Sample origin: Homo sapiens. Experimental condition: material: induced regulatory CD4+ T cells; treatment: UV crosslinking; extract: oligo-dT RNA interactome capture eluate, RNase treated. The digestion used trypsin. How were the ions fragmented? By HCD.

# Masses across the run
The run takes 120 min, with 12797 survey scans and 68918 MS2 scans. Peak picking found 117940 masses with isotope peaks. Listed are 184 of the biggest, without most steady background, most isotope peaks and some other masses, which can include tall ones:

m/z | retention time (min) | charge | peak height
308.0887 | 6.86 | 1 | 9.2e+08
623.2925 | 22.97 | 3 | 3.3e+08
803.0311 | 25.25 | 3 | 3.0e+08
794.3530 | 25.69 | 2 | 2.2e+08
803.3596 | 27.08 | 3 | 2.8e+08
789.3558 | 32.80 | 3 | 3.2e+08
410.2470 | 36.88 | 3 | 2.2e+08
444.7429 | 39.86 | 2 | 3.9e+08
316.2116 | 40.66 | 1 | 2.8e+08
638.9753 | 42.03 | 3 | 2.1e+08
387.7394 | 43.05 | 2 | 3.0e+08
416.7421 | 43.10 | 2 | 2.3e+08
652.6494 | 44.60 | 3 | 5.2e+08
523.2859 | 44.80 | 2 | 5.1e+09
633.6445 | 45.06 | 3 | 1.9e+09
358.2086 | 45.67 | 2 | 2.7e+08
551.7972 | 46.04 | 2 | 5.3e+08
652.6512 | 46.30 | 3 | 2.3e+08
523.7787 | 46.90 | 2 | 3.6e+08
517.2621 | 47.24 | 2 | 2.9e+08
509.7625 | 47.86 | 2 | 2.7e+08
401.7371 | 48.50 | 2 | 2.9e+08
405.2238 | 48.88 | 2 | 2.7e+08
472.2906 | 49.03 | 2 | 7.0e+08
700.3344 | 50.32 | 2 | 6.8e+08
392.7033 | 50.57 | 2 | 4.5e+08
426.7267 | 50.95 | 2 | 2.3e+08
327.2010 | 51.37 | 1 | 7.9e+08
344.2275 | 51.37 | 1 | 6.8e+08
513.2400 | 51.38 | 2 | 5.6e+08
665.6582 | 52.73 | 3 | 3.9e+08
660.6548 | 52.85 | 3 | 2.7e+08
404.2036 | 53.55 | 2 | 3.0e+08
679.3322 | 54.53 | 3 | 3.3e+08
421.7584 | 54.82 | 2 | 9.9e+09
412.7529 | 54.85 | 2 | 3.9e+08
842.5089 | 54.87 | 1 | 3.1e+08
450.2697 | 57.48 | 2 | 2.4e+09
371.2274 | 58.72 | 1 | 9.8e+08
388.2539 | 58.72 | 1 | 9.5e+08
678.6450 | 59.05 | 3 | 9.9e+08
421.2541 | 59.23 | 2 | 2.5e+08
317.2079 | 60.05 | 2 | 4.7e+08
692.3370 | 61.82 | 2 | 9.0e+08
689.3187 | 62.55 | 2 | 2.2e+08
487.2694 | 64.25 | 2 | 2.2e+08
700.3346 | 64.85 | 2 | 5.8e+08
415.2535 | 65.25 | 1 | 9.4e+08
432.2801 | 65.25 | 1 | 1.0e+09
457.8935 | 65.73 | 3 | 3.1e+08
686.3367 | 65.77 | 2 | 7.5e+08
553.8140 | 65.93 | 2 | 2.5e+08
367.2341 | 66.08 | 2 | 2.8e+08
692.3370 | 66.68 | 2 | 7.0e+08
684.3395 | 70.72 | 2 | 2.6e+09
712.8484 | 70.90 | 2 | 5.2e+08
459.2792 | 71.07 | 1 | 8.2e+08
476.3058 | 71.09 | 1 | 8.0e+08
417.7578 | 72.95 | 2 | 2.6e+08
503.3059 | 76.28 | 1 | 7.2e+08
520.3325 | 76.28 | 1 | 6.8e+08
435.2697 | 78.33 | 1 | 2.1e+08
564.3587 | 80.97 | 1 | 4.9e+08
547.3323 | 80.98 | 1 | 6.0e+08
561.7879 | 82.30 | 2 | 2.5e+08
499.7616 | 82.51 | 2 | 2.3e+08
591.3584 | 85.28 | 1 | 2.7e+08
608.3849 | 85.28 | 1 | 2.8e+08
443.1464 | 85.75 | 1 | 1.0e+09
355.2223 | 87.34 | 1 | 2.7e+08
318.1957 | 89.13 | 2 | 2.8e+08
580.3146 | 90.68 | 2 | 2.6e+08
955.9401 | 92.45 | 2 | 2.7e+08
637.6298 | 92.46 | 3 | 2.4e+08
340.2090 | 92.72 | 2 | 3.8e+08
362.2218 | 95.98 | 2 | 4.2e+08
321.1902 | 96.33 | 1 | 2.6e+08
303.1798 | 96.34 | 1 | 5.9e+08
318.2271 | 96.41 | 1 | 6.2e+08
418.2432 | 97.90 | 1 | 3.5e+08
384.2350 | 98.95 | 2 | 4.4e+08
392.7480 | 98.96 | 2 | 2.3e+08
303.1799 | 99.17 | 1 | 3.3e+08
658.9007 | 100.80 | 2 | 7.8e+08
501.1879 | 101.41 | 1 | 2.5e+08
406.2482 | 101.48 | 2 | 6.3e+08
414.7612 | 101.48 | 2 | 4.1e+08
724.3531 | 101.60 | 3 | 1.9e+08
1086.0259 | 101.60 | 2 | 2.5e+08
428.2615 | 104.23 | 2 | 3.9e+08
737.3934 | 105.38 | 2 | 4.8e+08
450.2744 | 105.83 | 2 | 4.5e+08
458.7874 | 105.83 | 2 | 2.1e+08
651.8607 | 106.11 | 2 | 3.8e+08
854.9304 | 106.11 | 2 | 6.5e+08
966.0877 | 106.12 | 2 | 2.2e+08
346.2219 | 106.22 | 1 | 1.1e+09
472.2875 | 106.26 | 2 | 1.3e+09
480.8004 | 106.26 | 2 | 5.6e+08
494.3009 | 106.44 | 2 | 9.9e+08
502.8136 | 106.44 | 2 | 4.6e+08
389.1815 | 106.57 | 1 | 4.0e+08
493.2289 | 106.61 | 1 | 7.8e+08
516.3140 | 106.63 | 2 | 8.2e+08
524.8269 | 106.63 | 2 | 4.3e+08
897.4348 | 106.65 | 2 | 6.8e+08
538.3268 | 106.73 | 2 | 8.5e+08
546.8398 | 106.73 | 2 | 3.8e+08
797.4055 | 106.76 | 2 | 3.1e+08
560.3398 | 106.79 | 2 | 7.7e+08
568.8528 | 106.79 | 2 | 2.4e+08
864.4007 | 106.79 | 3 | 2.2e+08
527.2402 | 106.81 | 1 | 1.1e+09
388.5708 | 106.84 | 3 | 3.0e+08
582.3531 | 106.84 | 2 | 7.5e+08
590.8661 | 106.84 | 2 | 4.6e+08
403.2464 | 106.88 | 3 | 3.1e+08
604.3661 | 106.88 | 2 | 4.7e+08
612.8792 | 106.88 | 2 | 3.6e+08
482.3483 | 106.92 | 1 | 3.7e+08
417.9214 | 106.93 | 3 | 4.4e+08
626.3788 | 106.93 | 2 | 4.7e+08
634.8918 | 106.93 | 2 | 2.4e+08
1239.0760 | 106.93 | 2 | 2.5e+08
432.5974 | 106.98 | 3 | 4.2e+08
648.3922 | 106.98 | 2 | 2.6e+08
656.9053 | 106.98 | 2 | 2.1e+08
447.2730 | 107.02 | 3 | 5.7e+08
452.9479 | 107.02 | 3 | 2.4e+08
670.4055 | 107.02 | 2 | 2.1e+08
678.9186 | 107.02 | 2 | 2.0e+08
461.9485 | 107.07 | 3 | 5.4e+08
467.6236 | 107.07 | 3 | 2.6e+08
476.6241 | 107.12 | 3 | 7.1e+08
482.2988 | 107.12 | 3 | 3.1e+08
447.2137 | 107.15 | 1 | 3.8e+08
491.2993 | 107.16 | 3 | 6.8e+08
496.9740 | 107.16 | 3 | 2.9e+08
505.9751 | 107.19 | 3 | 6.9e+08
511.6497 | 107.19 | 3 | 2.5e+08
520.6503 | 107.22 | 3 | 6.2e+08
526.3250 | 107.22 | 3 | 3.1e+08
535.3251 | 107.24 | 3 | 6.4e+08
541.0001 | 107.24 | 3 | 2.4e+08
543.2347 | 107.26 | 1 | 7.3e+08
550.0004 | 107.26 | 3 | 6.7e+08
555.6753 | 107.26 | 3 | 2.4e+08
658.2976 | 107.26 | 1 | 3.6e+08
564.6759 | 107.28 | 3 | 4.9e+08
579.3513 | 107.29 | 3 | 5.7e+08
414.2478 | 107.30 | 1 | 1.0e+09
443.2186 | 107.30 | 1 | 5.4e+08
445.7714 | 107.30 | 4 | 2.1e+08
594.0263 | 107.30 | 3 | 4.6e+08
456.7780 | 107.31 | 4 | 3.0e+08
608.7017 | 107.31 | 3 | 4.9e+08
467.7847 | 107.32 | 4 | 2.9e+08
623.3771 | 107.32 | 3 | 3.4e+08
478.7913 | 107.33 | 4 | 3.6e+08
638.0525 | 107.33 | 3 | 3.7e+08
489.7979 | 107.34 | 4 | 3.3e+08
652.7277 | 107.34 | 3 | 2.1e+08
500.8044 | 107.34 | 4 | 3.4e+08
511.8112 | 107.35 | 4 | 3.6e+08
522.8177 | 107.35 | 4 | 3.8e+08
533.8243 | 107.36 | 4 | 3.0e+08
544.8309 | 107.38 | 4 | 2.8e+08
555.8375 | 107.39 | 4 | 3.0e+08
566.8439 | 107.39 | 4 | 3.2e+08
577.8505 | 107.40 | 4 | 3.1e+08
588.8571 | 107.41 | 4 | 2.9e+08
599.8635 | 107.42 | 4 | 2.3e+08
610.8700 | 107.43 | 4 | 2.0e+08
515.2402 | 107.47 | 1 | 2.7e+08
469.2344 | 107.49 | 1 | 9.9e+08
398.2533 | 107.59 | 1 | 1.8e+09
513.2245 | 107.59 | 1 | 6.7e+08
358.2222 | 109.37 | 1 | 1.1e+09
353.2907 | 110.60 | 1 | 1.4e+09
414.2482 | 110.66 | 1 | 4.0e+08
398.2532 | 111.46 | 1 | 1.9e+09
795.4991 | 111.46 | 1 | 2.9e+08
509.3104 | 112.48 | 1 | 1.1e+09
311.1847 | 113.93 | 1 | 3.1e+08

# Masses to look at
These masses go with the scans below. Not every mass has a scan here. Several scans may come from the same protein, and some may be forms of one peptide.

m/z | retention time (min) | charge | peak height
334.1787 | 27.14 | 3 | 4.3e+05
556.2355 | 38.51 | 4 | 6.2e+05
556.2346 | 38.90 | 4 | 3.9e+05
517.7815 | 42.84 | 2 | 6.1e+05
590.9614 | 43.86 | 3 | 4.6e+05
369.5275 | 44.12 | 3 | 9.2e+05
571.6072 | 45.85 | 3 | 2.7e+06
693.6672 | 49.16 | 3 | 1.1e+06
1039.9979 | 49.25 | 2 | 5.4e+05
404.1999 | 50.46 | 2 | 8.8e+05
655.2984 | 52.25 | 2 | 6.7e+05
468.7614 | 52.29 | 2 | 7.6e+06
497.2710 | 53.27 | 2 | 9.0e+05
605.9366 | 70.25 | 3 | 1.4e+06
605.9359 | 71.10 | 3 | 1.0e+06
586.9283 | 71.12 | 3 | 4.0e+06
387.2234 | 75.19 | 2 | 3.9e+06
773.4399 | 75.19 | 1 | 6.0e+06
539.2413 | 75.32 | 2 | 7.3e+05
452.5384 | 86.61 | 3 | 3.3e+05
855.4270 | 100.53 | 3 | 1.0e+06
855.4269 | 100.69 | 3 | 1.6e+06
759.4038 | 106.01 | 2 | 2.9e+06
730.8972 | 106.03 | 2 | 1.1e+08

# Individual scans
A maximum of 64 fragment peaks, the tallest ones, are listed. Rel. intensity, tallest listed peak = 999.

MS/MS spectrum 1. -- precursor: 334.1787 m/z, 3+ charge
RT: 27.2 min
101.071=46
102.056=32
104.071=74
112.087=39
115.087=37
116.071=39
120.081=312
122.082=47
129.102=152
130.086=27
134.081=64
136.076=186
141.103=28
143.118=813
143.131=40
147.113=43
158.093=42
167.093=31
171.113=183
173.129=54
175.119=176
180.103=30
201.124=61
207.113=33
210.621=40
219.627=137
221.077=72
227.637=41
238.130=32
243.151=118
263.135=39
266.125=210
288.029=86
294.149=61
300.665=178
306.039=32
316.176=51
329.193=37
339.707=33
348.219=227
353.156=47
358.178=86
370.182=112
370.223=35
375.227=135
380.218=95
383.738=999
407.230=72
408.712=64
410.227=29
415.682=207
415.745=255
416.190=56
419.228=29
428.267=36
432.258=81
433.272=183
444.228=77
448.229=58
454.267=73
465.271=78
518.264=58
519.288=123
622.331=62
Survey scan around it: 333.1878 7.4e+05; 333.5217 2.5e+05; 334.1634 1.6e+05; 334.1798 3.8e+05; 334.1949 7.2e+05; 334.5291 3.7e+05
What it could be:
1. (+57.02)-AHSIQIM(+15.99)K | doubtful, 20%
2. AH(+57.02)SIQIM(+15.99)K | doubtful, 15%
The fragments leave the site open.
Protein: Large ribosomal subunit protein eL20 (RPL18A, Q02543), if the peptide is right
Assignments (best match): 266.13 [b_2]; 129.10 [y_1-H2O]; 407.23 [y_3]; 294.15 [y_2]; 518.26 [y_4-NH3]; 448.23 [b_4-H2O]; 316.18 [y_5-NH3++]; 353.16 [b_3]; 101.07 [a_1]; 147.11 [y_1]; 238.13 [a_2]; 130.09 [y_1-NH3]

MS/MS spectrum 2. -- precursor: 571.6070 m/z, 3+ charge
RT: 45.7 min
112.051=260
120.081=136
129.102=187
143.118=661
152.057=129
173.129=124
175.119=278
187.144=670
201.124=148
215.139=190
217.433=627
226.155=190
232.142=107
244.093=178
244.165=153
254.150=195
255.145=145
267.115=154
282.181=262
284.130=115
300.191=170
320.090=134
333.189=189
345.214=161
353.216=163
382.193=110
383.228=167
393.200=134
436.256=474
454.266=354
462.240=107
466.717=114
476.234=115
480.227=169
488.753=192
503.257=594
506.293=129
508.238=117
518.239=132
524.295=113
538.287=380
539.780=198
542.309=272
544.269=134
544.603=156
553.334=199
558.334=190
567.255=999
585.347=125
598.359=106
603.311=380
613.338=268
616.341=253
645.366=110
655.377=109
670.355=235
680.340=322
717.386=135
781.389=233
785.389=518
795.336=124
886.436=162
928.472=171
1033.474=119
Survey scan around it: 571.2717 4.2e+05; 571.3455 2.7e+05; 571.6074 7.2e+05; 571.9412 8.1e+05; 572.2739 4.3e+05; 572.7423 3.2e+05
What it could be:
1. RAGLGSAGDM(+15.99)TLSM(+15.99)TGR | confident, 99%
Protein: Coiled-coil domain-containing protein 9 (CCDC9, Q9Y3X0)
Assignments: 567.26 [y_5]; 503.26 [y_5-CH4SO]; 785.39 [b_9]; 680.34 [y_6]; 175.12 [y_1]; 542.31 [b_6]; 613.34 [b_7]; 616.34 [y_6-CH4SO]; 670.36 [b_8]; 781.39 [y_7]; 333.19 [y_3]; 244.09 [internal-AGD]; 480.23 [y_4]; 717.39 [y_7-CH4SO]; 320.09 [internal-GDM(+15.99)]; 393.20 [b_9++]; 585.35 [a_7]; 1033.47 [b_11]; 508.24 [b_11-H2O++]; 284.13 [y_5++]; 466.72 [b_10++]; 524.30 [b_6-H2O]; 382.19 [y_7-H2O++]; 232.14 [y_2]

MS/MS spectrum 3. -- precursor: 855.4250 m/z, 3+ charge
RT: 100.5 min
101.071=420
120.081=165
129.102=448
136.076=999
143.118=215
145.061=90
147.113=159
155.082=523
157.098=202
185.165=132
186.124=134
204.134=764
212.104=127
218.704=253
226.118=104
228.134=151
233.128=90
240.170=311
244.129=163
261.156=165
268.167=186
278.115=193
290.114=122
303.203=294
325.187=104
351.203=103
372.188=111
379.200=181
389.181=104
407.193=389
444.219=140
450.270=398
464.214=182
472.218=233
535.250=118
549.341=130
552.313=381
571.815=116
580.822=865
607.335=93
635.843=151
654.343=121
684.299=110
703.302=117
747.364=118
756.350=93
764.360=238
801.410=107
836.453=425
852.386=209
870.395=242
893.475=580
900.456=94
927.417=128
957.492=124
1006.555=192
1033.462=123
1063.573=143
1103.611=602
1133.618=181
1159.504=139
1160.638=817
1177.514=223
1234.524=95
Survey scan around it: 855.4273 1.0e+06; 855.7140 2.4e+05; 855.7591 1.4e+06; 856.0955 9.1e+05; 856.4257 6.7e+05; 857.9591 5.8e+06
What it could be:
1. YGGPPPDSVYSGVQPGIGTE(+57.02)VFVGK | leaning, 75%
Protein: Heterogeneous nuclear ribonucleoprotein R (HNRNPR, O43390), if the peptide is right
Assignments: 136.08 [imm. Y]; 580.82 [y_11++]; 1160.64 [y_11]; 204.13 [y_2]; 893.48 [y_8]; 155.08 [internal-GP]; 129.10 [y_1-H2O]; 836.45 [y_7]; 101.07 [imm. Q]; 450.27 [y_4]; 407.19 [internal-PPPD]; 303.20 [y_3]; 870.40 [b_9]; 472.22 [b_5]; 1177.51 [b_12]; 852.39 [b_9-H2O]; 157.10 [internal-GV]; 278.12 [b_3]; 1006.56 [y_9]; 268.17 [internal-PGI]; 120.08 [imm. F]; 244.13 [internal-SGV]; 147.11 [y_1]; 228.13 [internal-VQ]; 635.84 [y_12-H2O++]; 1063.57 [y_10]; 1159.50 [b_12-H2O]; 186.12 [y_2-H2O]; 549.34 [y_5]; 212.10 [internal-GGP]; 1033.46 [b_10]; 571.82 [y_11-H2O++]; 372.19 [internal-SGVQ]; 684.30 [b_7]; 226.12 [internal-QP]; 325.19 [internal-VQP]; 145.06 [internal-SG]

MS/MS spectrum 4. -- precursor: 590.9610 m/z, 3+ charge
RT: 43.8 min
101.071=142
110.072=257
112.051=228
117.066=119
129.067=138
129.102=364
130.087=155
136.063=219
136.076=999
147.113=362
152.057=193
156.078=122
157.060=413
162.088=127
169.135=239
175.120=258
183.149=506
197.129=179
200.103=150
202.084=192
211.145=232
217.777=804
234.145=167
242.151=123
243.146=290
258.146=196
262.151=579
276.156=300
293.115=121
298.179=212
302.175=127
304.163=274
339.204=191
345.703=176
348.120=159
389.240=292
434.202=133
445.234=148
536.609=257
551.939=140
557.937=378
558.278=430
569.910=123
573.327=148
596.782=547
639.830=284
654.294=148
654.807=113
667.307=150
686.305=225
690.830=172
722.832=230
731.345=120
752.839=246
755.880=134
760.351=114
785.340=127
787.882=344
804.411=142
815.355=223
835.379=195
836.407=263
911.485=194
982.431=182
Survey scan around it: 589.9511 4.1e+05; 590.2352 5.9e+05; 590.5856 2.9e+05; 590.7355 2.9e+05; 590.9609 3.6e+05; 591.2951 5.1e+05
What it could be:
1. VPLQTLHM(+15.99)TSENQEK | confident, 99%
Protein: Putative ATP-dependent RNA helicase DHX57 (DHX57, Q6P158)
Assignments: 557.94 [y_14+++]; 129.10 [y_1-H2O]; 147.11 [y_1]; 787.88 [y_13++]; 276.16 [y_2]; 836.41 [y_14++]; 110.07 [imm. H]; 169.14 [a_2]; 722.83 [y_12-NH3++]; 258.15 [y_2-H2O]; 835.38 [y_7]; 339.20 [internal-PLQ]; 982.43 [y_8]; 197.13 [b_2]; 130.09 [y_1-NH3]; 667.31 [y_11++]; 804.41 [y_14-CH4SO++]; 101.07 [imm. Q]; 755.88 [y_13-CH4SO++]; 731.35 [y_12++]

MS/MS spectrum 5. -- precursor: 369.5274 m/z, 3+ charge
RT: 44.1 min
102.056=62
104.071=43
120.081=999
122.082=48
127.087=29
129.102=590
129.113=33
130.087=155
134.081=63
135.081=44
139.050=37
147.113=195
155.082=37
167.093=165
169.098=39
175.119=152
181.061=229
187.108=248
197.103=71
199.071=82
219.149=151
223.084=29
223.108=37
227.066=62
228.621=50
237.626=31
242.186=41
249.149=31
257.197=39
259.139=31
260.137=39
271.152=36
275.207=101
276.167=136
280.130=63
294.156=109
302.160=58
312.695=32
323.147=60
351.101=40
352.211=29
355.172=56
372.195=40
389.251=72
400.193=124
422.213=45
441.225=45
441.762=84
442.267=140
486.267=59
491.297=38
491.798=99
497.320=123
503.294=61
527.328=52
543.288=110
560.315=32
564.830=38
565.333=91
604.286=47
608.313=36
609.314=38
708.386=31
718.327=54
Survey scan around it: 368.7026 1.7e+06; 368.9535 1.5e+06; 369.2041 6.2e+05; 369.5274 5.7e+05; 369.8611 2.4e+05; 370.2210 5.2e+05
What it could be:
1. GRE(+57.02)FGNLTR | tentative, 40%
2. (+57.02)-GREFGNLTR | doubtful, 25%
The fragments leave the site open.
Protein: Cytochrome b-c1 complex subunit 8 (UQCRQ, O14949), if the peptide is right
Assignments (best match): 120.08 [imm. F]; 175.12 [y_1]; 276.17 [y_2]; 400.19 [b_3]; 543.29 [y_5-NH3]; 389.25 [y_3]; 197.10 [b_2-NH3]; 503.29 [y_4]; 486.27 [y_4-NH3]; 718.33 [b_6]; 604.29 [b_5]; 372.20 [a_3]; 129.11 [imm. R]; 560.32 [y_5]; 259.14 [y_2-NH3]

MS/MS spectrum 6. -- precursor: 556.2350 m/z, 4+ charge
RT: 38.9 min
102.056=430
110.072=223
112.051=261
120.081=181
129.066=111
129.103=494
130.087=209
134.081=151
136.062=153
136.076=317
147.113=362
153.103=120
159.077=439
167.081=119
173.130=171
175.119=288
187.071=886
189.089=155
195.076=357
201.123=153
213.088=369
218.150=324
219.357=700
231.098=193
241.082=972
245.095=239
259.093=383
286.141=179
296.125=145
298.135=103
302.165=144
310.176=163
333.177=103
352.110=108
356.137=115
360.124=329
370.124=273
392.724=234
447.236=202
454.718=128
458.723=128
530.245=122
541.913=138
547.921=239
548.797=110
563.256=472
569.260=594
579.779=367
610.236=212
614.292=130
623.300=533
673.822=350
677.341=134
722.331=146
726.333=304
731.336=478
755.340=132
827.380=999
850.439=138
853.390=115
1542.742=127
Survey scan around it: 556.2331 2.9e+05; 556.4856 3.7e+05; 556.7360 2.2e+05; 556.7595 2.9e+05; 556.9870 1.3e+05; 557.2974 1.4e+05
What it could be:
1. EEEEPM(+15.99)DTSSVTH(+57.02)TEHYK | tentative, 55%
2. EEEEPM(+15.99)DTSSVTHTE(+57.02)HYK | doubtful, 10%
The fragments leave the site open.
Protein: Heterogeneous nuclear ribonucleoprotein R (HNRNPR, O43390), if the peptide is right
Assignments (best match): 241.08 [b_2-H2O]; 569.26 [y_14+++]; 623.30 [y_10++]; 129.10 [y_1-H2O]; 731.34 [y_12++]; 102.06 [a_1]; 259.09 [b_2]; 579.78 [y_9++]; 147.11 [y_1]; 673.82 [y_11++]; 360.12 [internal-PM(+15.99)D]; 136.08 [imm. Y]; 370.12 [b_3-H2O]; 110.07 [imm. H]; 130.09 [y_1-NH3]; 447.24 [y_3]; 231.10 [a_2]; 310.18 [y_2]; 722.33 [y_12-H2O++]; 614.29 [y_10-H2O++]; 853.39 [y_14++]

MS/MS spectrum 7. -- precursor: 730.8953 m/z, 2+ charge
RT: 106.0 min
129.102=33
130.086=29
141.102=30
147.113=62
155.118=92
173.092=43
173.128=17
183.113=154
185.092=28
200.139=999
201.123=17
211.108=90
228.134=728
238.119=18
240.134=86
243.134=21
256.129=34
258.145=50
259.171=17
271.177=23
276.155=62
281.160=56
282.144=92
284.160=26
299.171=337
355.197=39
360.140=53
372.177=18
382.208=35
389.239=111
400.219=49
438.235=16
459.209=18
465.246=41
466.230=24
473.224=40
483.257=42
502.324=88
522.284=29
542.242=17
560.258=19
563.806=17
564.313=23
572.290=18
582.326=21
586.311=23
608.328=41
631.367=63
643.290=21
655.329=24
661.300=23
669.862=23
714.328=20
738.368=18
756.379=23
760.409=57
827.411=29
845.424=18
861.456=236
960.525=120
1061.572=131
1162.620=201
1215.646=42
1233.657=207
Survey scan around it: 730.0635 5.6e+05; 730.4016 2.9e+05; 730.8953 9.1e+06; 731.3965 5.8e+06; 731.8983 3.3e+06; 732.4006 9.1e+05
What it could be:
1. NLATTVTEEILEK | confident, 99%
Protein: Heterogeneous nuclear ribonucleoprotein R (HNRNPR, O43390)
Assignments: 200.14 [a_2]; 228.13 [b_2]; 299.17 [b_3]; 861.46 [y_7]; 1233.66 [y_11]; 1162.62 [y_10]; 183.11 [internal-TV-H2O]; 1061.57 [y_9]; 960.53 [y_8]; 389.24 [y_3]; 282.14 [b_3-NH3]; 211.11 [b_2-NH3]; 502.32 [y_4]; 631.37 [y_5]; 147.11 [y_1]; 276.16 [y_2]; 760.41 [y_6]; 281.16 [b_3-H2O]; 360.14 [internal-TEE]; 258.15 [y_2-H2O]; 400.22 [b_4]; 173.09 [internal-AT]; 483.26 [b_5-H2O]; 1215.65 [y_11-H2O]; 608.33 [y_11-H2O++]; 473.22 [internal-TEEI]; 382.21 [b_4-H2O]; 129.10 [y_1-H2O]; 522.28 [y_9-H2O++]; 130.09 [y_1-NH3]; 271.18 [a_3]; 582.33 [b_6-H2O]; 243.13 [internal-EI]; 459.21 [internal-VTEE]; 372.18 [internal-EEI]; 173.13 [internal-TV-CO]; 201.12 [internal-TV]

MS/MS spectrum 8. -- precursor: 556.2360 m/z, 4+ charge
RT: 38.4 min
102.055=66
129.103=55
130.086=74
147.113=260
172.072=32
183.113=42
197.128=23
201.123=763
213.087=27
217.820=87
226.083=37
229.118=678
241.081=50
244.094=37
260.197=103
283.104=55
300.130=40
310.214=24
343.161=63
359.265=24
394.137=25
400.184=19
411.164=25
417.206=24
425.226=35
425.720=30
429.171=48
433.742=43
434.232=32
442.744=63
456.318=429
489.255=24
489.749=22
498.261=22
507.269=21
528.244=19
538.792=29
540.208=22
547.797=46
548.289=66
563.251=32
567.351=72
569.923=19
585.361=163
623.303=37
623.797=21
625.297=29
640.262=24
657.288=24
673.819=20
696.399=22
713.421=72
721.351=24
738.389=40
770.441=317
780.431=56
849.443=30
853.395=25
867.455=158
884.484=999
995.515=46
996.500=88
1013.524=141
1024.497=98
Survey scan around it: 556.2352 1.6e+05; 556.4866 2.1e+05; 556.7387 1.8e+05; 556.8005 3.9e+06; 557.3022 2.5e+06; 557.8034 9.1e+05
What it could be:
1. EEEEPM(+15.99)DTSSVTH(+57.02)TEHYK | doubtful, 20%
2. EEEEPM(+15.99)DTSSVTHTEH(+57.02)YK | doubtful, 15%
The fragments leave the site open.
Protein: Heterogeneous nuclear ribonucleoprotein R (HNRNPR, O43390), if the peptide is right
Assignments (best match): 147.11 [y_1]; 130.09 [y_1-NH3]; 102.06 [a_1]; 129.10 [y_1-H2O]; 241.08 [b_2-H2O]; 623.30 [y_10++]; 853.40 [y_6-H2O]; 673.82 [y_11++]

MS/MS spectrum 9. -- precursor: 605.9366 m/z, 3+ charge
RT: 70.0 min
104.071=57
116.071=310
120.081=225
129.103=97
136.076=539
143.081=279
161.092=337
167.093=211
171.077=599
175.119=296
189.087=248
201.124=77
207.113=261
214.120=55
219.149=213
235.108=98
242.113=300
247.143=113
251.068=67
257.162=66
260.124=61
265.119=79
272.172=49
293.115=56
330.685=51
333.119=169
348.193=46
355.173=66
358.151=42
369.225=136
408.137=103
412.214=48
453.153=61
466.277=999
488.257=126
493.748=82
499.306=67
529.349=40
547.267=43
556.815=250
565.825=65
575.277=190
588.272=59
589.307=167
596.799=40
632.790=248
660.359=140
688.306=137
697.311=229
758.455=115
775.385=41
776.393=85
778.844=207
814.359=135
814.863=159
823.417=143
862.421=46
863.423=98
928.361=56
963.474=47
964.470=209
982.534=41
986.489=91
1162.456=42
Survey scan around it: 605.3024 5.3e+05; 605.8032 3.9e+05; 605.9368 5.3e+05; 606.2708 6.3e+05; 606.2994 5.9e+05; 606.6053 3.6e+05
What it could be:
1. STAYEDYYYH(+57.02)PPPR | fairly confident, 90%
Protein: Heterogeneous nuclear ribonucleoprotein R (HNRNPR, O43390)
Assignments: 466.28 [y_4]; 171.08 [b_2-H2O]; 136.08 [imm. Y]; 161.09 [a_2]; 242.11 [b_3-H2O]; 175.12 [y_1]; 207.11 [internal-AY-CO]; 189.09 [b_2]; 632.79 [y_9++]; 697.31 [y_10++]; 778.84 [y_11++]; 575.28 [y_8++]; 814.86 [y_12++ 13C]; 823.42 [y_6]; 660.36 [y_5]; 688.31 [y_10-H2O++]; 369.23 [y_3]; 814.36 [y_12++]; 235.11 [internal-AY]; 986.49 [y_7]; 493.75 [y_7++]; 265.12 [internal-YE-CO]; 260.12 [b_3]; 293.12 [internal-YE]; 330.69 [y_5++]; 272.17 [y_2]; 412.21 [y_6++]; 358.15 [internal-YH(+57.02)]

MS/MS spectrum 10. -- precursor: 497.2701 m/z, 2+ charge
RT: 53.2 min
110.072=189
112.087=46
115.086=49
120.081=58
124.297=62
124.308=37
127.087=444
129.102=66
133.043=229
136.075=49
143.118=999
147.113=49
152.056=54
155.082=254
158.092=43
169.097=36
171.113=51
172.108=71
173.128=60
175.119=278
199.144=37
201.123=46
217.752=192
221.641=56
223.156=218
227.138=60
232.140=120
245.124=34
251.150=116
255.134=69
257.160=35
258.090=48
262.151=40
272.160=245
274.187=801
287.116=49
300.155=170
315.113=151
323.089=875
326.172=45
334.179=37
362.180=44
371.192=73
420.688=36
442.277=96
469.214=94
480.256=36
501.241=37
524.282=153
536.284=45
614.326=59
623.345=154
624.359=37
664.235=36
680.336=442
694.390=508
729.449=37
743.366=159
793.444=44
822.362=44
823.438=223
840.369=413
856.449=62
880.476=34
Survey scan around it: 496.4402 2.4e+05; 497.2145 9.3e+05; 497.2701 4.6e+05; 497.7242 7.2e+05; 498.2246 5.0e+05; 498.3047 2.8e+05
What it could be:
1. (+57.02)-IEAVYVSR | fairly confident, 85%
Protein: RNA-binding protein 15 (RBM15, Q96T37)
Assignments: 143.12 [a_1]; 694.39 [y_6]; 175.12 [y_1]; 272.16 [a_2]; 823.44 [y_7]; 300.16 [b_2]; 623.35 [y_5]; 524.28 [y_4]; 371.19 [b_3]; 171.11 [b_1]; 136.08 [imm. Y]; 112.09 [imm. R-NH3]; 158.09 [y_1-NH3]; 262.15 [y_2]; 334.18 [internal-AVY]; 245.12 [y_2-NH3]

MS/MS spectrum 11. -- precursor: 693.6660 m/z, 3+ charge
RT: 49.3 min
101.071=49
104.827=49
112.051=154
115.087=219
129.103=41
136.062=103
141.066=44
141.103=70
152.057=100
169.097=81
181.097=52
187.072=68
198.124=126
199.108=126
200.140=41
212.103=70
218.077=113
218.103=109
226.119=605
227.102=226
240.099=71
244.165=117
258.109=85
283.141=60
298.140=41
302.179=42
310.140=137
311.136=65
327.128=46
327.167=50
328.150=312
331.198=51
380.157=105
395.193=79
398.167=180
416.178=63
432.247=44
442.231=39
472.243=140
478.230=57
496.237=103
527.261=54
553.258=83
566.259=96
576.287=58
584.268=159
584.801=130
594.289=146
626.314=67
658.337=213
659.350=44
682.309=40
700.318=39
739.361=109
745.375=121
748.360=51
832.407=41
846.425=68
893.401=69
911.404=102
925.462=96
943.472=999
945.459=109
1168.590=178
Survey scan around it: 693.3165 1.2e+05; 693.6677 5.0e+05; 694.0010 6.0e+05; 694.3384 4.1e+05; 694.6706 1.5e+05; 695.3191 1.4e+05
What it could be:
1. EGAASPAPETPQPTSPETSPK | confident, 99%
Protein: Coiled-coil domain-containing protein 9 (CCDC9, Q9Y3X0)
Assignments: 943.47 [y_9]; 226.12 [internal-PQ]; 328.15 [internal-PET]; 227.10 [internal-PE]; 658.34 [y_6]; 398.17 [b_5-H2O]; 1168.59 [y_11]; 584.27 [b_7]; 472.24 [y_9++]; 310.14 [internal-PET-H2O]; 584.80 [y_11++]; 198.12 [internal-PQ-CO]; 199.11 [internal-TP]; 745.38 [y_7]; 244.17 [y_2]; 739.36 [y_14-H2O++]; 496.24 [internal-PAPET]; 911.40 [b_10]; 566.26 [b_7-H2O]; 925.46 [y_9-H2O]; 258.11 [b_3]; 553.26 [internal-PETPQ]; 169.10 [internal-PA]; 395.19 [internal-PAPE]; 240.10 [b_3-H2O]; 141.10 [internal-PA-CO]; 893.40 [b_10-H2O]; 846.43 [y_8]; 187.07 [b_2]; 626.31 [y_12-H2O++]; 311.14 [b_4-H2O]; 416.18 [b_5]; 576.29 [y_11-NH3++]; 527.26 [y_10-H2O++]; 181.10 [internal-TP-H2O]; 748.36 [y_14++]; 331.20 [y_3]; 327.17 [internal-TPQ]; 101.07 [imm. Q]; 432.25 [y_4]; 298.14 [internal-APE]; 129.10 [y_1-H2O]; 832.41 [y_16++]

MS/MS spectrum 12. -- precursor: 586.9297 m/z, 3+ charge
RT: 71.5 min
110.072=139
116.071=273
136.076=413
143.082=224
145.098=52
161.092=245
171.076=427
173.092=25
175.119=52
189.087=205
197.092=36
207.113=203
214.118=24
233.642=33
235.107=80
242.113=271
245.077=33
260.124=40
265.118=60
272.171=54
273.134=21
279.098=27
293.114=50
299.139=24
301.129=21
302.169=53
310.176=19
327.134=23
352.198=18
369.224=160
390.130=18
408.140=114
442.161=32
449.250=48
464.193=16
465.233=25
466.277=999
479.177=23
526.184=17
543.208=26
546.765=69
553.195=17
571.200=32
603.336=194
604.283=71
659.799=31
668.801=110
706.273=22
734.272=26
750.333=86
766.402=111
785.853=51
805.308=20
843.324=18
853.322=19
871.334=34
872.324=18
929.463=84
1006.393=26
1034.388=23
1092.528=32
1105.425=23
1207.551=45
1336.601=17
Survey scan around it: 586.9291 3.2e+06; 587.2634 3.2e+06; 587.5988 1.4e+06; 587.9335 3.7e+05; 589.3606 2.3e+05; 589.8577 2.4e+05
Against scan 9, this peptide measures about 57.02 Da lighter. Shared peaks include scan 9's b_2, b_3, y_1, y_2, y_3 and y_4. Shifted by that mass, divided by the ion's charge: that scan's y_5 to 603.34, y_5++ to 302.17, y_6 to 766.40, y_7 to 929.46, y_7++ to 465.23.
What it could be:
1. STAYEDYYYHPPPR | confident, 99%
Protein: Heterogeneous nuclear ribonucleoprotein R (HNRNPR, O43390)
Assignments: 466.28 [y_4]; 171.08 [b_2-H2O]; 136.08 [imm. Y]; 242.11 [b_3-H2O]; 161.09 [a_2]; 189.09 [b_2]; 207.11 [internal-AY-CO]; 603.34 [y_5]; 369.22 [y_3]; 110.07 [imm. H]; 408.14 [internal-YED]; 766.40 [y_6]; 668.80 [y_10++]; 750.33 [y_11++]; 929.46 [y_7]; 235.11 [internal-AY]; 604.28 [y_9++]; 546.77 [y_8++]; 265.12 [internal-YE-CO]; 272.17 [y_2]; 302.17 [y_5++]; 145.10 [internal-TA-CO]; 175.12 [y_1]; 785.85 [y_12++]; 293.11 [internal-YE]; 449.25 [y_4-NH3]; 1207.55 [y_9]; 260.12 [b_3]; 233.64 [y_4++]; 245.08 [internal-ED]; 571.20 [internal-YEDY]; 442.16 [internal-DYY]; 1092.53 [y_8]; 659.80 [y_10-H2O++]; 279.10 [internal-DY]; 465.23 [y_7++]; 173.09 [internal-TA]; 299.14 [internal-YY-CO]; 479.18 [internal-AYED]; 327.13 [internal-YY]; 301.13 [internal-YH]; 273.13 [internal-YH-CO]; 352.20 [y_3-NH3]; 390.13 [internal-YED-H2O]; 1336.60 [y_10]; 464.19 [internal-YYH]

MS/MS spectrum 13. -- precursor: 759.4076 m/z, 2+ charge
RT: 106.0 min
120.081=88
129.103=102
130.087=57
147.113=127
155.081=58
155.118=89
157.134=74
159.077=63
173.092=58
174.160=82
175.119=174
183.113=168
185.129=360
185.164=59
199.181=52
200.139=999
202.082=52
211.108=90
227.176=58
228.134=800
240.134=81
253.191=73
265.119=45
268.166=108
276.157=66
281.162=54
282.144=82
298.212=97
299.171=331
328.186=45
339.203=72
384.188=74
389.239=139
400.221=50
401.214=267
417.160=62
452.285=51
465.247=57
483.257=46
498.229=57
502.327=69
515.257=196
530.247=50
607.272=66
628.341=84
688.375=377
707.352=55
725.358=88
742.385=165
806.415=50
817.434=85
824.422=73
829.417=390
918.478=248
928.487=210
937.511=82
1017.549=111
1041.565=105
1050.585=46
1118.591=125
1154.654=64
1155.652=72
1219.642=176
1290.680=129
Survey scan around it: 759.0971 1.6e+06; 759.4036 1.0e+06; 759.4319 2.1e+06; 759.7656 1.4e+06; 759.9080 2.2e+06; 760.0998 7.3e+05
What it could be:
1. NLATTVTEE(+57.02)ILEK | doubtful, 35%
2. NLATTVTE(+57.02)EILEK | doubtful, 35%
The fragments leave the site open.
Protein: Heterogeneous nuclear ribonucleoprotein R (HNRNPR, O43390), if the peptide is right
Assignments (best match): 200.14 [a_2]; 228.13 [b_2]; 185.13 [internal-LA]; 299.17 [b_3]; 918.48 [y_7]; 1219.64 [y_10]; 389.24 [y_3]; 1290.68 [y_11]; 147.11 [y_1]; 1118.59 [y_9]; 1017.55 [y_8]; 129.10 [y_1-H2O]; 211.11 [b_2-NH3]; 817.43 [y_6]; 282.14 [b_3-NH3]; 157.13 [internal-LA-CO]; 502.33 [y_4]; 276.16 [y_2]; 417.16 [internal-TEE(+57.02)]; 227.18 [internal-IL]; 173.09 [internal-AT]; 155.08 [internal-AT-H2O]; 130.09 [y_1-NH3]; 281.16 [b_3-H2O]; 199.18 [internal-IL-CO]; 400.22 [b_4]; 530.25 [internal-TEE(+57.02)I]; 483.26 [b_5-H2O]

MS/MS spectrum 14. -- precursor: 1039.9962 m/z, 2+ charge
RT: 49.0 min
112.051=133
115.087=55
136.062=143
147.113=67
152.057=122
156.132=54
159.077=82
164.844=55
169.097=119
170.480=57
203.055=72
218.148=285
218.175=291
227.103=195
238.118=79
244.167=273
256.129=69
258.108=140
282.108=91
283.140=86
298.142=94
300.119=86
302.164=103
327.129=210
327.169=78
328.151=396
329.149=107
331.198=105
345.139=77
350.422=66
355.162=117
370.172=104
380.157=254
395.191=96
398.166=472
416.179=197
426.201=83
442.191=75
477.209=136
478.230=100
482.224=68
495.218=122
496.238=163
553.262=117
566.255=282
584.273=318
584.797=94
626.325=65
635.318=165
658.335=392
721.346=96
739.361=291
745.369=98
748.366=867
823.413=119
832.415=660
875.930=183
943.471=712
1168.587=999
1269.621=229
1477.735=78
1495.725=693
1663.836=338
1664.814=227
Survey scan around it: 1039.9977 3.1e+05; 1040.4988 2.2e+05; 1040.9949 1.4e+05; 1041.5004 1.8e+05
Same neutral mass as scan 11, at another charge and at about the same time. Shared peaks include scan 11's y_3, y_6, y_7, y_9, y_11, y_11++, y_14++ and y_16++.
What it could be:
1. EGAASPAPETPQPTSPETSPK | confident, 99%
Protein: Coiled-coil domain-containing protein 9 (CCDC9, Q9Y3X0)
Assignments: 1168.59 [y_11]; 748.37 [y_14++]; 943.47 [y_9]; 1495.73 [y_14]; 832.42 [y_16++]; 398.17 [b_5-H2O]; 328.15 [internal-PET]; 658.34 [y_6]; 1663.84 [y_16]; 584.27 [b_7]; 739.36 [y_14-H2O++]; 566.26 [b_7-H2O]; 244.17 [y_2]; 1269.62 [y_12]; 416.18 [b_5]; 227.10 [internal-PE]; 875.93 [y_17++]; 635.32 [y_12++]; 496.24 [internal-PAPET]; 258.11 [b_3]; 495.22 [b_6-H2O]; 169.10 [internal-PA]; 823.41 [y_16-H2O++]; 553.26 [internal-PETPQ]; 329.15 [b_4]; 331.20 [y_3]; 745.37 [y_7]; 395.19 [internal-PAPE]; 584.80 [y_11++]; 298.14 [internal-APE]; 159.08 [a_2]; 238.12 [internal-ASP-H2O]; 327.17 [internal-TPQ]; 1477.74 [y_14-H2O]; 256.13 [internal-ASP]; 147.11 [y_1]

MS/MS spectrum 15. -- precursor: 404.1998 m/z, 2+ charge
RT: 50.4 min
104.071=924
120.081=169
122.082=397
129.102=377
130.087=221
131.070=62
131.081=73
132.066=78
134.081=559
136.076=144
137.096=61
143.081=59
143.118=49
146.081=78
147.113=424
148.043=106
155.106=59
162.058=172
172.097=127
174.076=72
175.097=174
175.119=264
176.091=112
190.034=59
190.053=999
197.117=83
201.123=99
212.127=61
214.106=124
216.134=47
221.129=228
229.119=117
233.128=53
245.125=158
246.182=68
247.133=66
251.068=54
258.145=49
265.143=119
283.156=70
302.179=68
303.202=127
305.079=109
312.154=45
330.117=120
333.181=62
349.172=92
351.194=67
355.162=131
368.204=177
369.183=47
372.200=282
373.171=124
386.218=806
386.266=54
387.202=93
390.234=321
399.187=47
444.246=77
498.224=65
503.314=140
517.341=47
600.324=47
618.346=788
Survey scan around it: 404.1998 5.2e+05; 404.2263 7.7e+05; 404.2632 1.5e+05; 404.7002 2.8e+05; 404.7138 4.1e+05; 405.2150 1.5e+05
What it could be:
1. (+42.01)-M(+15.99)DLSGVK | fairly confident, 95%
Protein: RNA-binding protein with serine-rich domain 1 (RNPS1, Q15287) (or a close relative)
Assignments: 190.05 [b_1]; 618.35 [y_6]; 147.11 [y_1]; 129.10 [y_1-H2O]; 390.23 [y_4]; 372.20 [prec-CH4SO++]; 130.09 [y_1-NH3]; 162.06 [a_1]; 503.31 [y_5]; 303.20 [y_3]; 373.17 [internal-DLSG]; 305.08 [b_2]; 246.18 [y_2]; 258.15 [internal-LSG]

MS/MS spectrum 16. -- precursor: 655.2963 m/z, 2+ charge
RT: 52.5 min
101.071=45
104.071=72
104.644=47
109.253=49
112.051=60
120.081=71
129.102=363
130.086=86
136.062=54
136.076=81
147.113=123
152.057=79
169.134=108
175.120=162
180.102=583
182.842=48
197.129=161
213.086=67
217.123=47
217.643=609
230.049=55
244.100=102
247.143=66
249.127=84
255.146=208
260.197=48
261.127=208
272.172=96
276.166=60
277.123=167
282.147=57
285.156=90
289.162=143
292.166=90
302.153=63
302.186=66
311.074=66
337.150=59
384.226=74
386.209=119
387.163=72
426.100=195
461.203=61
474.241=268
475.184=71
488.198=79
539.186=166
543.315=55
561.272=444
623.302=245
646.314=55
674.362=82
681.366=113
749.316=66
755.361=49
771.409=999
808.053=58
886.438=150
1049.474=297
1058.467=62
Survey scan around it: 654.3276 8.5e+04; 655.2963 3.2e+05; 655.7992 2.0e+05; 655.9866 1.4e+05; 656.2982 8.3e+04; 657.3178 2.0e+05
What it could be:
1. LM(+15.99)M(+31.99)DPLSGQNR | fairly confident, 90%
Protein: Heterogeneous nuclear ribonucleoprotein R (HNRNPR, O43390)
Assignments: 771.41 [y_7]; 561.27 [y_5]; 1049.47 [y_9]; 474.24 [y_4]; 623.30 [prec-CH4SO++]; 261.13 [b_2]; 426.10 [internal-M(+15.99)M(+31.99)D]; 539.19 [b_4]; 175.12 [y_1]; 197.13 [b_2-CH4SO]; 886.44 [y_8]; 289.16 [y_2]; 386.21 [y_7++]; 674.36 [y_6]; 387.16 [internal-SGQN]; 475.18 [b_4-CH4SO]; 749.32 [b_6]; 101.07 [imm. Q]

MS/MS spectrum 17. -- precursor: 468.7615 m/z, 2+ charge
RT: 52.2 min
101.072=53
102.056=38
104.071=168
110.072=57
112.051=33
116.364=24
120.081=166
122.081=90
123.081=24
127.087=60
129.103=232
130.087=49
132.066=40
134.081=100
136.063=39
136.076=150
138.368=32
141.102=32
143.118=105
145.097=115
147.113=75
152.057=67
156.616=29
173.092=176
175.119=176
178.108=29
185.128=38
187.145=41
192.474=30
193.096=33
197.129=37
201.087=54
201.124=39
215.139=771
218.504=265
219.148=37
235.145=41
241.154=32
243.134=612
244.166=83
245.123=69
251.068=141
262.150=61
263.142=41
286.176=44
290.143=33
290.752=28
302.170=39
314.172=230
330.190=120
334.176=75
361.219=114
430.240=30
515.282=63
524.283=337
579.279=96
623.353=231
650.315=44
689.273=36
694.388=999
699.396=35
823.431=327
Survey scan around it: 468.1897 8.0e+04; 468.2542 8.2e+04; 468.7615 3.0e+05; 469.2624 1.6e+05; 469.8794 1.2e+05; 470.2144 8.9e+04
Compared with scan 10, the neutral mass is about 57.02 Da lighter. Shared peaks include scan 10's y_1, y_2, y_4, y_5, y_6 and y_7. Moved by the same mass: that scan's b_2 to 243.13, b_3 to 314.17.
What it could be:
1. IEAVYVSR | confident, 99%
Protein: RNA-binding protein 15 (RBM15, Q96T37)
Assignments: 694.39 [y_6]; 215.14 [a_2]; 243.13 [b_2]; 524.28 [y_4]; 823.43 [y_7]; 623.35 [y_5]; 314.17 [b_3]; 173.09 [internal-EA-CO]; 175.12 [y_1]; 136.08 [imm. Y]; 361.22 [y_3]; 334.18 [internal-AVY]; 245.12 [y_2-NH3]; 262.15 [y_2]; 201.09 [internal-EA]; 286.18 [a_3]; 102.06 [imm. E]

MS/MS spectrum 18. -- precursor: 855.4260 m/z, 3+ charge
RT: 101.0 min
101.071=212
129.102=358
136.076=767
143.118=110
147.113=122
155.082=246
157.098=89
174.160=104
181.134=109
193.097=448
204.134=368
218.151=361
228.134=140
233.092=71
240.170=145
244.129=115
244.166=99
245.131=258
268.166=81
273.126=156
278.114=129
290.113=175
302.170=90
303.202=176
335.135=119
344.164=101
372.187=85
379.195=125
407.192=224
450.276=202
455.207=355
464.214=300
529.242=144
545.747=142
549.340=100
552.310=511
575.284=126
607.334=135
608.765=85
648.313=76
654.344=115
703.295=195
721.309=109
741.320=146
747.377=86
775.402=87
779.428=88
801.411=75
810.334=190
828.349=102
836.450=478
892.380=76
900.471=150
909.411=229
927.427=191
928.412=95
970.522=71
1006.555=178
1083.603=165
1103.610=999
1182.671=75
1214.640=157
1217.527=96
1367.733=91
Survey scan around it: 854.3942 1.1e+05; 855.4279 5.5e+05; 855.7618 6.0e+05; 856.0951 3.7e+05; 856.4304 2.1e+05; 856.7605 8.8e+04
What it could be:
1. (+57.02)-YGGPPPDSVYSGVQPGIGTEVFVGK | tentative, 60%
Protein: Heterogeneous nuclear ribonucleoprotein R (HNRNPR, O43390), if the peptide is right
Assignments: 1103.61 [y_11]; 136.08 [imm. Y]; 552.31 [y_11++]; 836.45 [y_8]; 193.10 [a_1]; 204.13 [y_2]; 129.10 [y_1-H2O]; 155.08 [internal-GP]; 909.41 [b_9-H2O]; 407.19 [internal-PPPD]; 101.07 [imm. Q]; 450.28 [y_4]; 927.43 [b_9]; 810.33 [b_8-H2O]; 1006.56 [y_10]; 303.20 [y_3]; 1214.64 [y_12-NH3]; 741.32 [b_7]; 529.24 [b_5]; 228.13 [internal-VQ]; 607.33 [y_12-H2O++]; 278.11 [b_2]; 147.11 [y_1]; 335.14 [b_3]; 244.13 [internal-SGV]; 828.35 [b_8]; 549.34 [y_5]; 157.10 [internal-GV]; 779.43 [y_7]; 372.19 [internal-SGVQ]; 268.17 [internal-PGI]

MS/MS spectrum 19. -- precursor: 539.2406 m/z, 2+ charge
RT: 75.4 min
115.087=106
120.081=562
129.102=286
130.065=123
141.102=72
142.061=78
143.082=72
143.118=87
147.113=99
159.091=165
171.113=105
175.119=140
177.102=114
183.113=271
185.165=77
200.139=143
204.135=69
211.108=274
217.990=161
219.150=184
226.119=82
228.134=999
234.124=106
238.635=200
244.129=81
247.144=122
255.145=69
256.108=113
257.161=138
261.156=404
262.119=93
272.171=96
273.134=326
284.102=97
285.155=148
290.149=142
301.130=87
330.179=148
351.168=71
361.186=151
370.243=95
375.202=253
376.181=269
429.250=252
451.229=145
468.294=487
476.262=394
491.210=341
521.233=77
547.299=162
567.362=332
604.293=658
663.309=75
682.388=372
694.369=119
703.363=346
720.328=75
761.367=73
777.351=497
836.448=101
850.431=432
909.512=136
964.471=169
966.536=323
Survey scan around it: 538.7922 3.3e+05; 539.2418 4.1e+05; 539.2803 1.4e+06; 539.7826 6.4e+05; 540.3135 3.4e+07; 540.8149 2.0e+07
What it could be:
1. NWGGPDFER | confident, 99%
Protein: Coiled-coil domain-containing protein 9 (CCDC9, Q9Y3X0)
Assignments: 120.08 [imm. F]; 777.35 [y_7]; 273.13 [a_2]; 159.09 [imm. W]; 451.23 [y_3]; 175.12 [y_1]; 284.10 [b_2-NH3]; 301.13 [b_2]; 663.31 [y_5]; 720.33 [y_6]

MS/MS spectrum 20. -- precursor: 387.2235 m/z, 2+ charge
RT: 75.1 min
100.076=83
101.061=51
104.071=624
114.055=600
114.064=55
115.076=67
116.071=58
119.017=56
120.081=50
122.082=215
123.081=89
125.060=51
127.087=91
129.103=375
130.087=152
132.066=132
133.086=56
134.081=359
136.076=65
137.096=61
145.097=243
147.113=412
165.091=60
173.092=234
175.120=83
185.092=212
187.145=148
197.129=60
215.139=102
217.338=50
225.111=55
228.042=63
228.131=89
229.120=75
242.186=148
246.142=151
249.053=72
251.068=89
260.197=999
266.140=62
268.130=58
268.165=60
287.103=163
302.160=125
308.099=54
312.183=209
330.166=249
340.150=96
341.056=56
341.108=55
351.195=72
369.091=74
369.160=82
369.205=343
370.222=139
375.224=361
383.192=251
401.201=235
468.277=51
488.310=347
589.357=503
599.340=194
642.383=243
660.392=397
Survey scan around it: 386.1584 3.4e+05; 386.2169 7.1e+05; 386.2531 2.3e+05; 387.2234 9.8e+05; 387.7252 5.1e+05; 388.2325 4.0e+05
What it could be:
1. (+42.01)-AATLDLK | confident, 99%
Protein: Coiled-coil domain-containing protein 9 (CCDC9, Q9Y3X0) (or a close relative)
Assignments: 260.20 [y_2]; 114.06 [b_1]; 589.36 [y_5]; 147.11 [y_1]; 660.39 [y_6]; 129.10 [y_1-H2O]; 375.22 [y_3]; 488.31 [y_4]; 330.17 [internal-TLD]; 642.38 [y_6-H2O]; 401.20 [internal-ATLD]; 185.09 [b_2]; 130.09 [y_1-NH3]; 242.19 [y_2-H2O]; 268.13 [b_3-H2O]

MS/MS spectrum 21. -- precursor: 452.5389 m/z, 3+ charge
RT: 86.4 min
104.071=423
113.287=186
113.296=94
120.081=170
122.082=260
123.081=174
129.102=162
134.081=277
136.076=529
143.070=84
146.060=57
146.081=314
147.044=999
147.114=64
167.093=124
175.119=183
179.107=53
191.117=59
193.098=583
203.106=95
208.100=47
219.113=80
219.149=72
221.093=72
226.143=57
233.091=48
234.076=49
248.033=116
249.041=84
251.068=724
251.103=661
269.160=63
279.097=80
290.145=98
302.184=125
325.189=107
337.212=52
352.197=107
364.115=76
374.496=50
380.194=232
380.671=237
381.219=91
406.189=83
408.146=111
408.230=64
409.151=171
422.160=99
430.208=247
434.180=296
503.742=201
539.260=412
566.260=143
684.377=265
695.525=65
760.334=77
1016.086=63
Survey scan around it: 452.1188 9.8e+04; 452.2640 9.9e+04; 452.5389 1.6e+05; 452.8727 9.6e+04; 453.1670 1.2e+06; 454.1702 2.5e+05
What it could be:
1. DYAFVH(+57.02)FEDR | leaning, 75%
Protein: Heterogeneous nuclear ribonucleoprotein R (HNRNPR, O43390), if the peptide is right
Assignments: 251.10 [a_2]; 136.08 [imm. Y]; 539.26 [y_8++]; 430.21 [y_6++]; 380.67 [y_5++]; 503.74 [y_7++]; 175.12 [y_1]; 120.08 [imm. F]; 566.26 [y_4]; 290.15 [y_2]; 279.10 [b_2]; 760.33 [y_5]

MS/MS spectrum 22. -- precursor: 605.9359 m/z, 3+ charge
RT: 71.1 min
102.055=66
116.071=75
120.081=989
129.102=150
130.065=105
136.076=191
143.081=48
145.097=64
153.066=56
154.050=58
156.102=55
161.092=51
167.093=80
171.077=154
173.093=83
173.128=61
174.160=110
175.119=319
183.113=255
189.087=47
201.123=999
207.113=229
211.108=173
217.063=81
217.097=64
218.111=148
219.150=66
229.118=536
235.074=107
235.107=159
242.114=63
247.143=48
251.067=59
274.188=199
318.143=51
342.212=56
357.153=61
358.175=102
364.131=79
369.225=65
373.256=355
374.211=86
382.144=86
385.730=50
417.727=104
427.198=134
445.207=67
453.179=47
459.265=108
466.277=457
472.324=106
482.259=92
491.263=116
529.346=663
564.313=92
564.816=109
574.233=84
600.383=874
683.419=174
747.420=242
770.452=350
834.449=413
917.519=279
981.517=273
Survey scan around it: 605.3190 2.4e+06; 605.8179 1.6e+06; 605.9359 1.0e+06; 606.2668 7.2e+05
What it could be:
1. STAYEDYYYH(+57.02)PPPR | doubtful, 30%
Protein: Heterogeneous nuclear ribonucleoprotein R (HNRNPR, O43390), if the peptide is right
Assignments: 466.28 [y_4]; 175.12 [y_1]; 136.08 [imm. Y]; 171.08 [b_2-H2O]; 102.06 [imm. E]; 369.23 [y_3]; 242.11 [b_3-H2O]; 161.09 [a_2]; 189.09 [b_2]

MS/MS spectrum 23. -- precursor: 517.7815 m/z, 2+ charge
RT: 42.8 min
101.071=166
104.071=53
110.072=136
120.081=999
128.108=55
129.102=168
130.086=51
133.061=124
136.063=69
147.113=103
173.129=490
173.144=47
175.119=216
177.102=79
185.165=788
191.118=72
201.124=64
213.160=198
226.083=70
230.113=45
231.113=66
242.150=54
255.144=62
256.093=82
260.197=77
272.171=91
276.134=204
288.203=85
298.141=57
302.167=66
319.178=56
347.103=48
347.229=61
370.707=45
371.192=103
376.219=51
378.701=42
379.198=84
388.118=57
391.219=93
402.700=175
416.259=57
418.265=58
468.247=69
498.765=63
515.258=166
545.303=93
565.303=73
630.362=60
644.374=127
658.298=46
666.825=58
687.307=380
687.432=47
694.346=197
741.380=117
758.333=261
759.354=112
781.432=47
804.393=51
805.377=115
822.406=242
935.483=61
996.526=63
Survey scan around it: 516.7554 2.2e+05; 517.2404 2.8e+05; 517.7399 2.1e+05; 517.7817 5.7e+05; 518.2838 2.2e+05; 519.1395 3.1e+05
What it could be:
1. VLQEM(+15.99)ASLK | confident, 99%
Protein: Putative ATP-dependent RNA helicase DHX57 (DHX57, Q6P158)
Assignments: 185.17 [a_2]; 758.33 [b_7-NH3]; 822.41 [y_7]; 213.16 [b_2]; 694.35 [y_6]; 402.70 [y_7-H2O++]; 129.10 [y_1-H2O]; 101.07 [imm. Q]; 805.38 [y_7-NH3]; 147.11 [y_1]; 371.19 [internal-LQE]; 260.20 [y_2]; 565.30 [y_5]; 468.25 [y_8++]; 201.12 [y_4-NH3++]; 935.48 [y_8]; 347.23 [y_3]; 418.27 [y_4]; 130.09 [y_1-NH3]; 804.39 [y_7-H2O]

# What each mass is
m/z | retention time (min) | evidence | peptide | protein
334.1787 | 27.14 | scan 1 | (+57.02)-AHSIQIM(+15.99)K (only a guess) | RPL18A, if the peptide is right
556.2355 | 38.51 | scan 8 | EEEEPM(+15.99)DTSSVTH(+57.02)TEHYK (only a guess) | HNRNPR, if the peptide is right
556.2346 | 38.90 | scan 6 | EEEEPM(+15.99)DTSSVTH(+57.02)TEHYK (uncertain) | HNRNPR, if the peptide is right
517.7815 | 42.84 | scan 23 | VLQEM(+15.99)ASLK | DHX57
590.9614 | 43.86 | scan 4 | VPLQTLHM(+15.99)TSENQEK | DHX57
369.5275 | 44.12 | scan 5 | GRE(+57.02)FGNLTR (only a guess) | UQCRQ, if the peptide is right
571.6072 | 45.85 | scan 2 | RAGLGSAGDM(+15.99)TLSM(+15.99)TGR | CCDC9
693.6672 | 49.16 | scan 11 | EGAASPAPETPQPTSPETSPK | CCDC9
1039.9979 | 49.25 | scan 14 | EGAASPAPETPQPTSPETSPK | CCDC9
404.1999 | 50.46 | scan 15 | (+42.01)-M(+15.99)DLSGVK | RNPS1 (or a close relative)
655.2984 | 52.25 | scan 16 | LM(+15.99)M(+31.99)DPLSGQNR | HNRNPR
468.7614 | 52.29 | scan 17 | IEAVYVSR | RBM15
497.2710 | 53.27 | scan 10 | (+57.02)-IEAVYVSR | RBM15
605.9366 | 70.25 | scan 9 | STAYEDYYYH(+57.02)PPPR | HNRNPR
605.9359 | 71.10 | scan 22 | STAYEDYYYH(+57.02)PPPR (only a guess) | HNRNPR, if the peptide is right
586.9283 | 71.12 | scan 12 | STAYEDYYYHPPPR | HNRNPR
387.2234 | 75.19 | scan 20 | (+42.01)-AATLDLK | CCDC9 (or a close relative)
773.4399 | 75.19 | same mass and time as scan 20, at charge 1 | (+42.01)-AATLDLK | CCDC9 (or a close relative)
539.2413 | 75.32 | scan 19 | NWGGPDFER | CCDC9
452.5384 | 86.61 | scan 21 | DYAFVH(+57.02)FEDR (uncertain) | HNRNPR, if the peptide is right
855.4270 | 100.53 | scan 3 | YGGPPPDSVYSGVQPGIGTE(+57.02)VFVGK (uncertain) | HNRNPR, if the peptide is right
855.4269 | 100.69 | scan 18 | (+57.02)-YGGPPPDSVYSGVQPGIGTEVFVGK (uncertain) | HNRNPR, if the peptide is right
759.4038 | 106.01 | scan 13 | NLATTVTEE(+57.02)ILEK (only a guess) | HNRNPR, if the peptide is right
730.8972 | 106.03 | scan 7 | NLATTVTEEILEK | HNRNPR

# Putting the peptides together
- Scans 2, 11, 14, 19 and 20: 4 peptides of Coiled-coil domain-containing protein 9 (CCDC9, Q9Y3X0). These scans cover residues 2-8, 222-230, 243-259 and 372-392 of its 531 residues. 1 of the peptides could also come from a close relative.
- Scans 4 and 23: 2 peptides of Putative ATP-dependent RNA helicase DHX57 (DHX57, Q6P158). These scans cover residues 96-110 and 1155-1163 of its 1386 residues.
- Scans 7, 9, 12 and 16: 3 peptides of Heterogeneous nuclear ribonucleoprotein R (HNRNPR, O43390). These scans cover residues 196-206, 347-359 and 428-441 of its 633 residues. Scans 3, 6, 8, 13, 18, 21 and 22 may belong here too.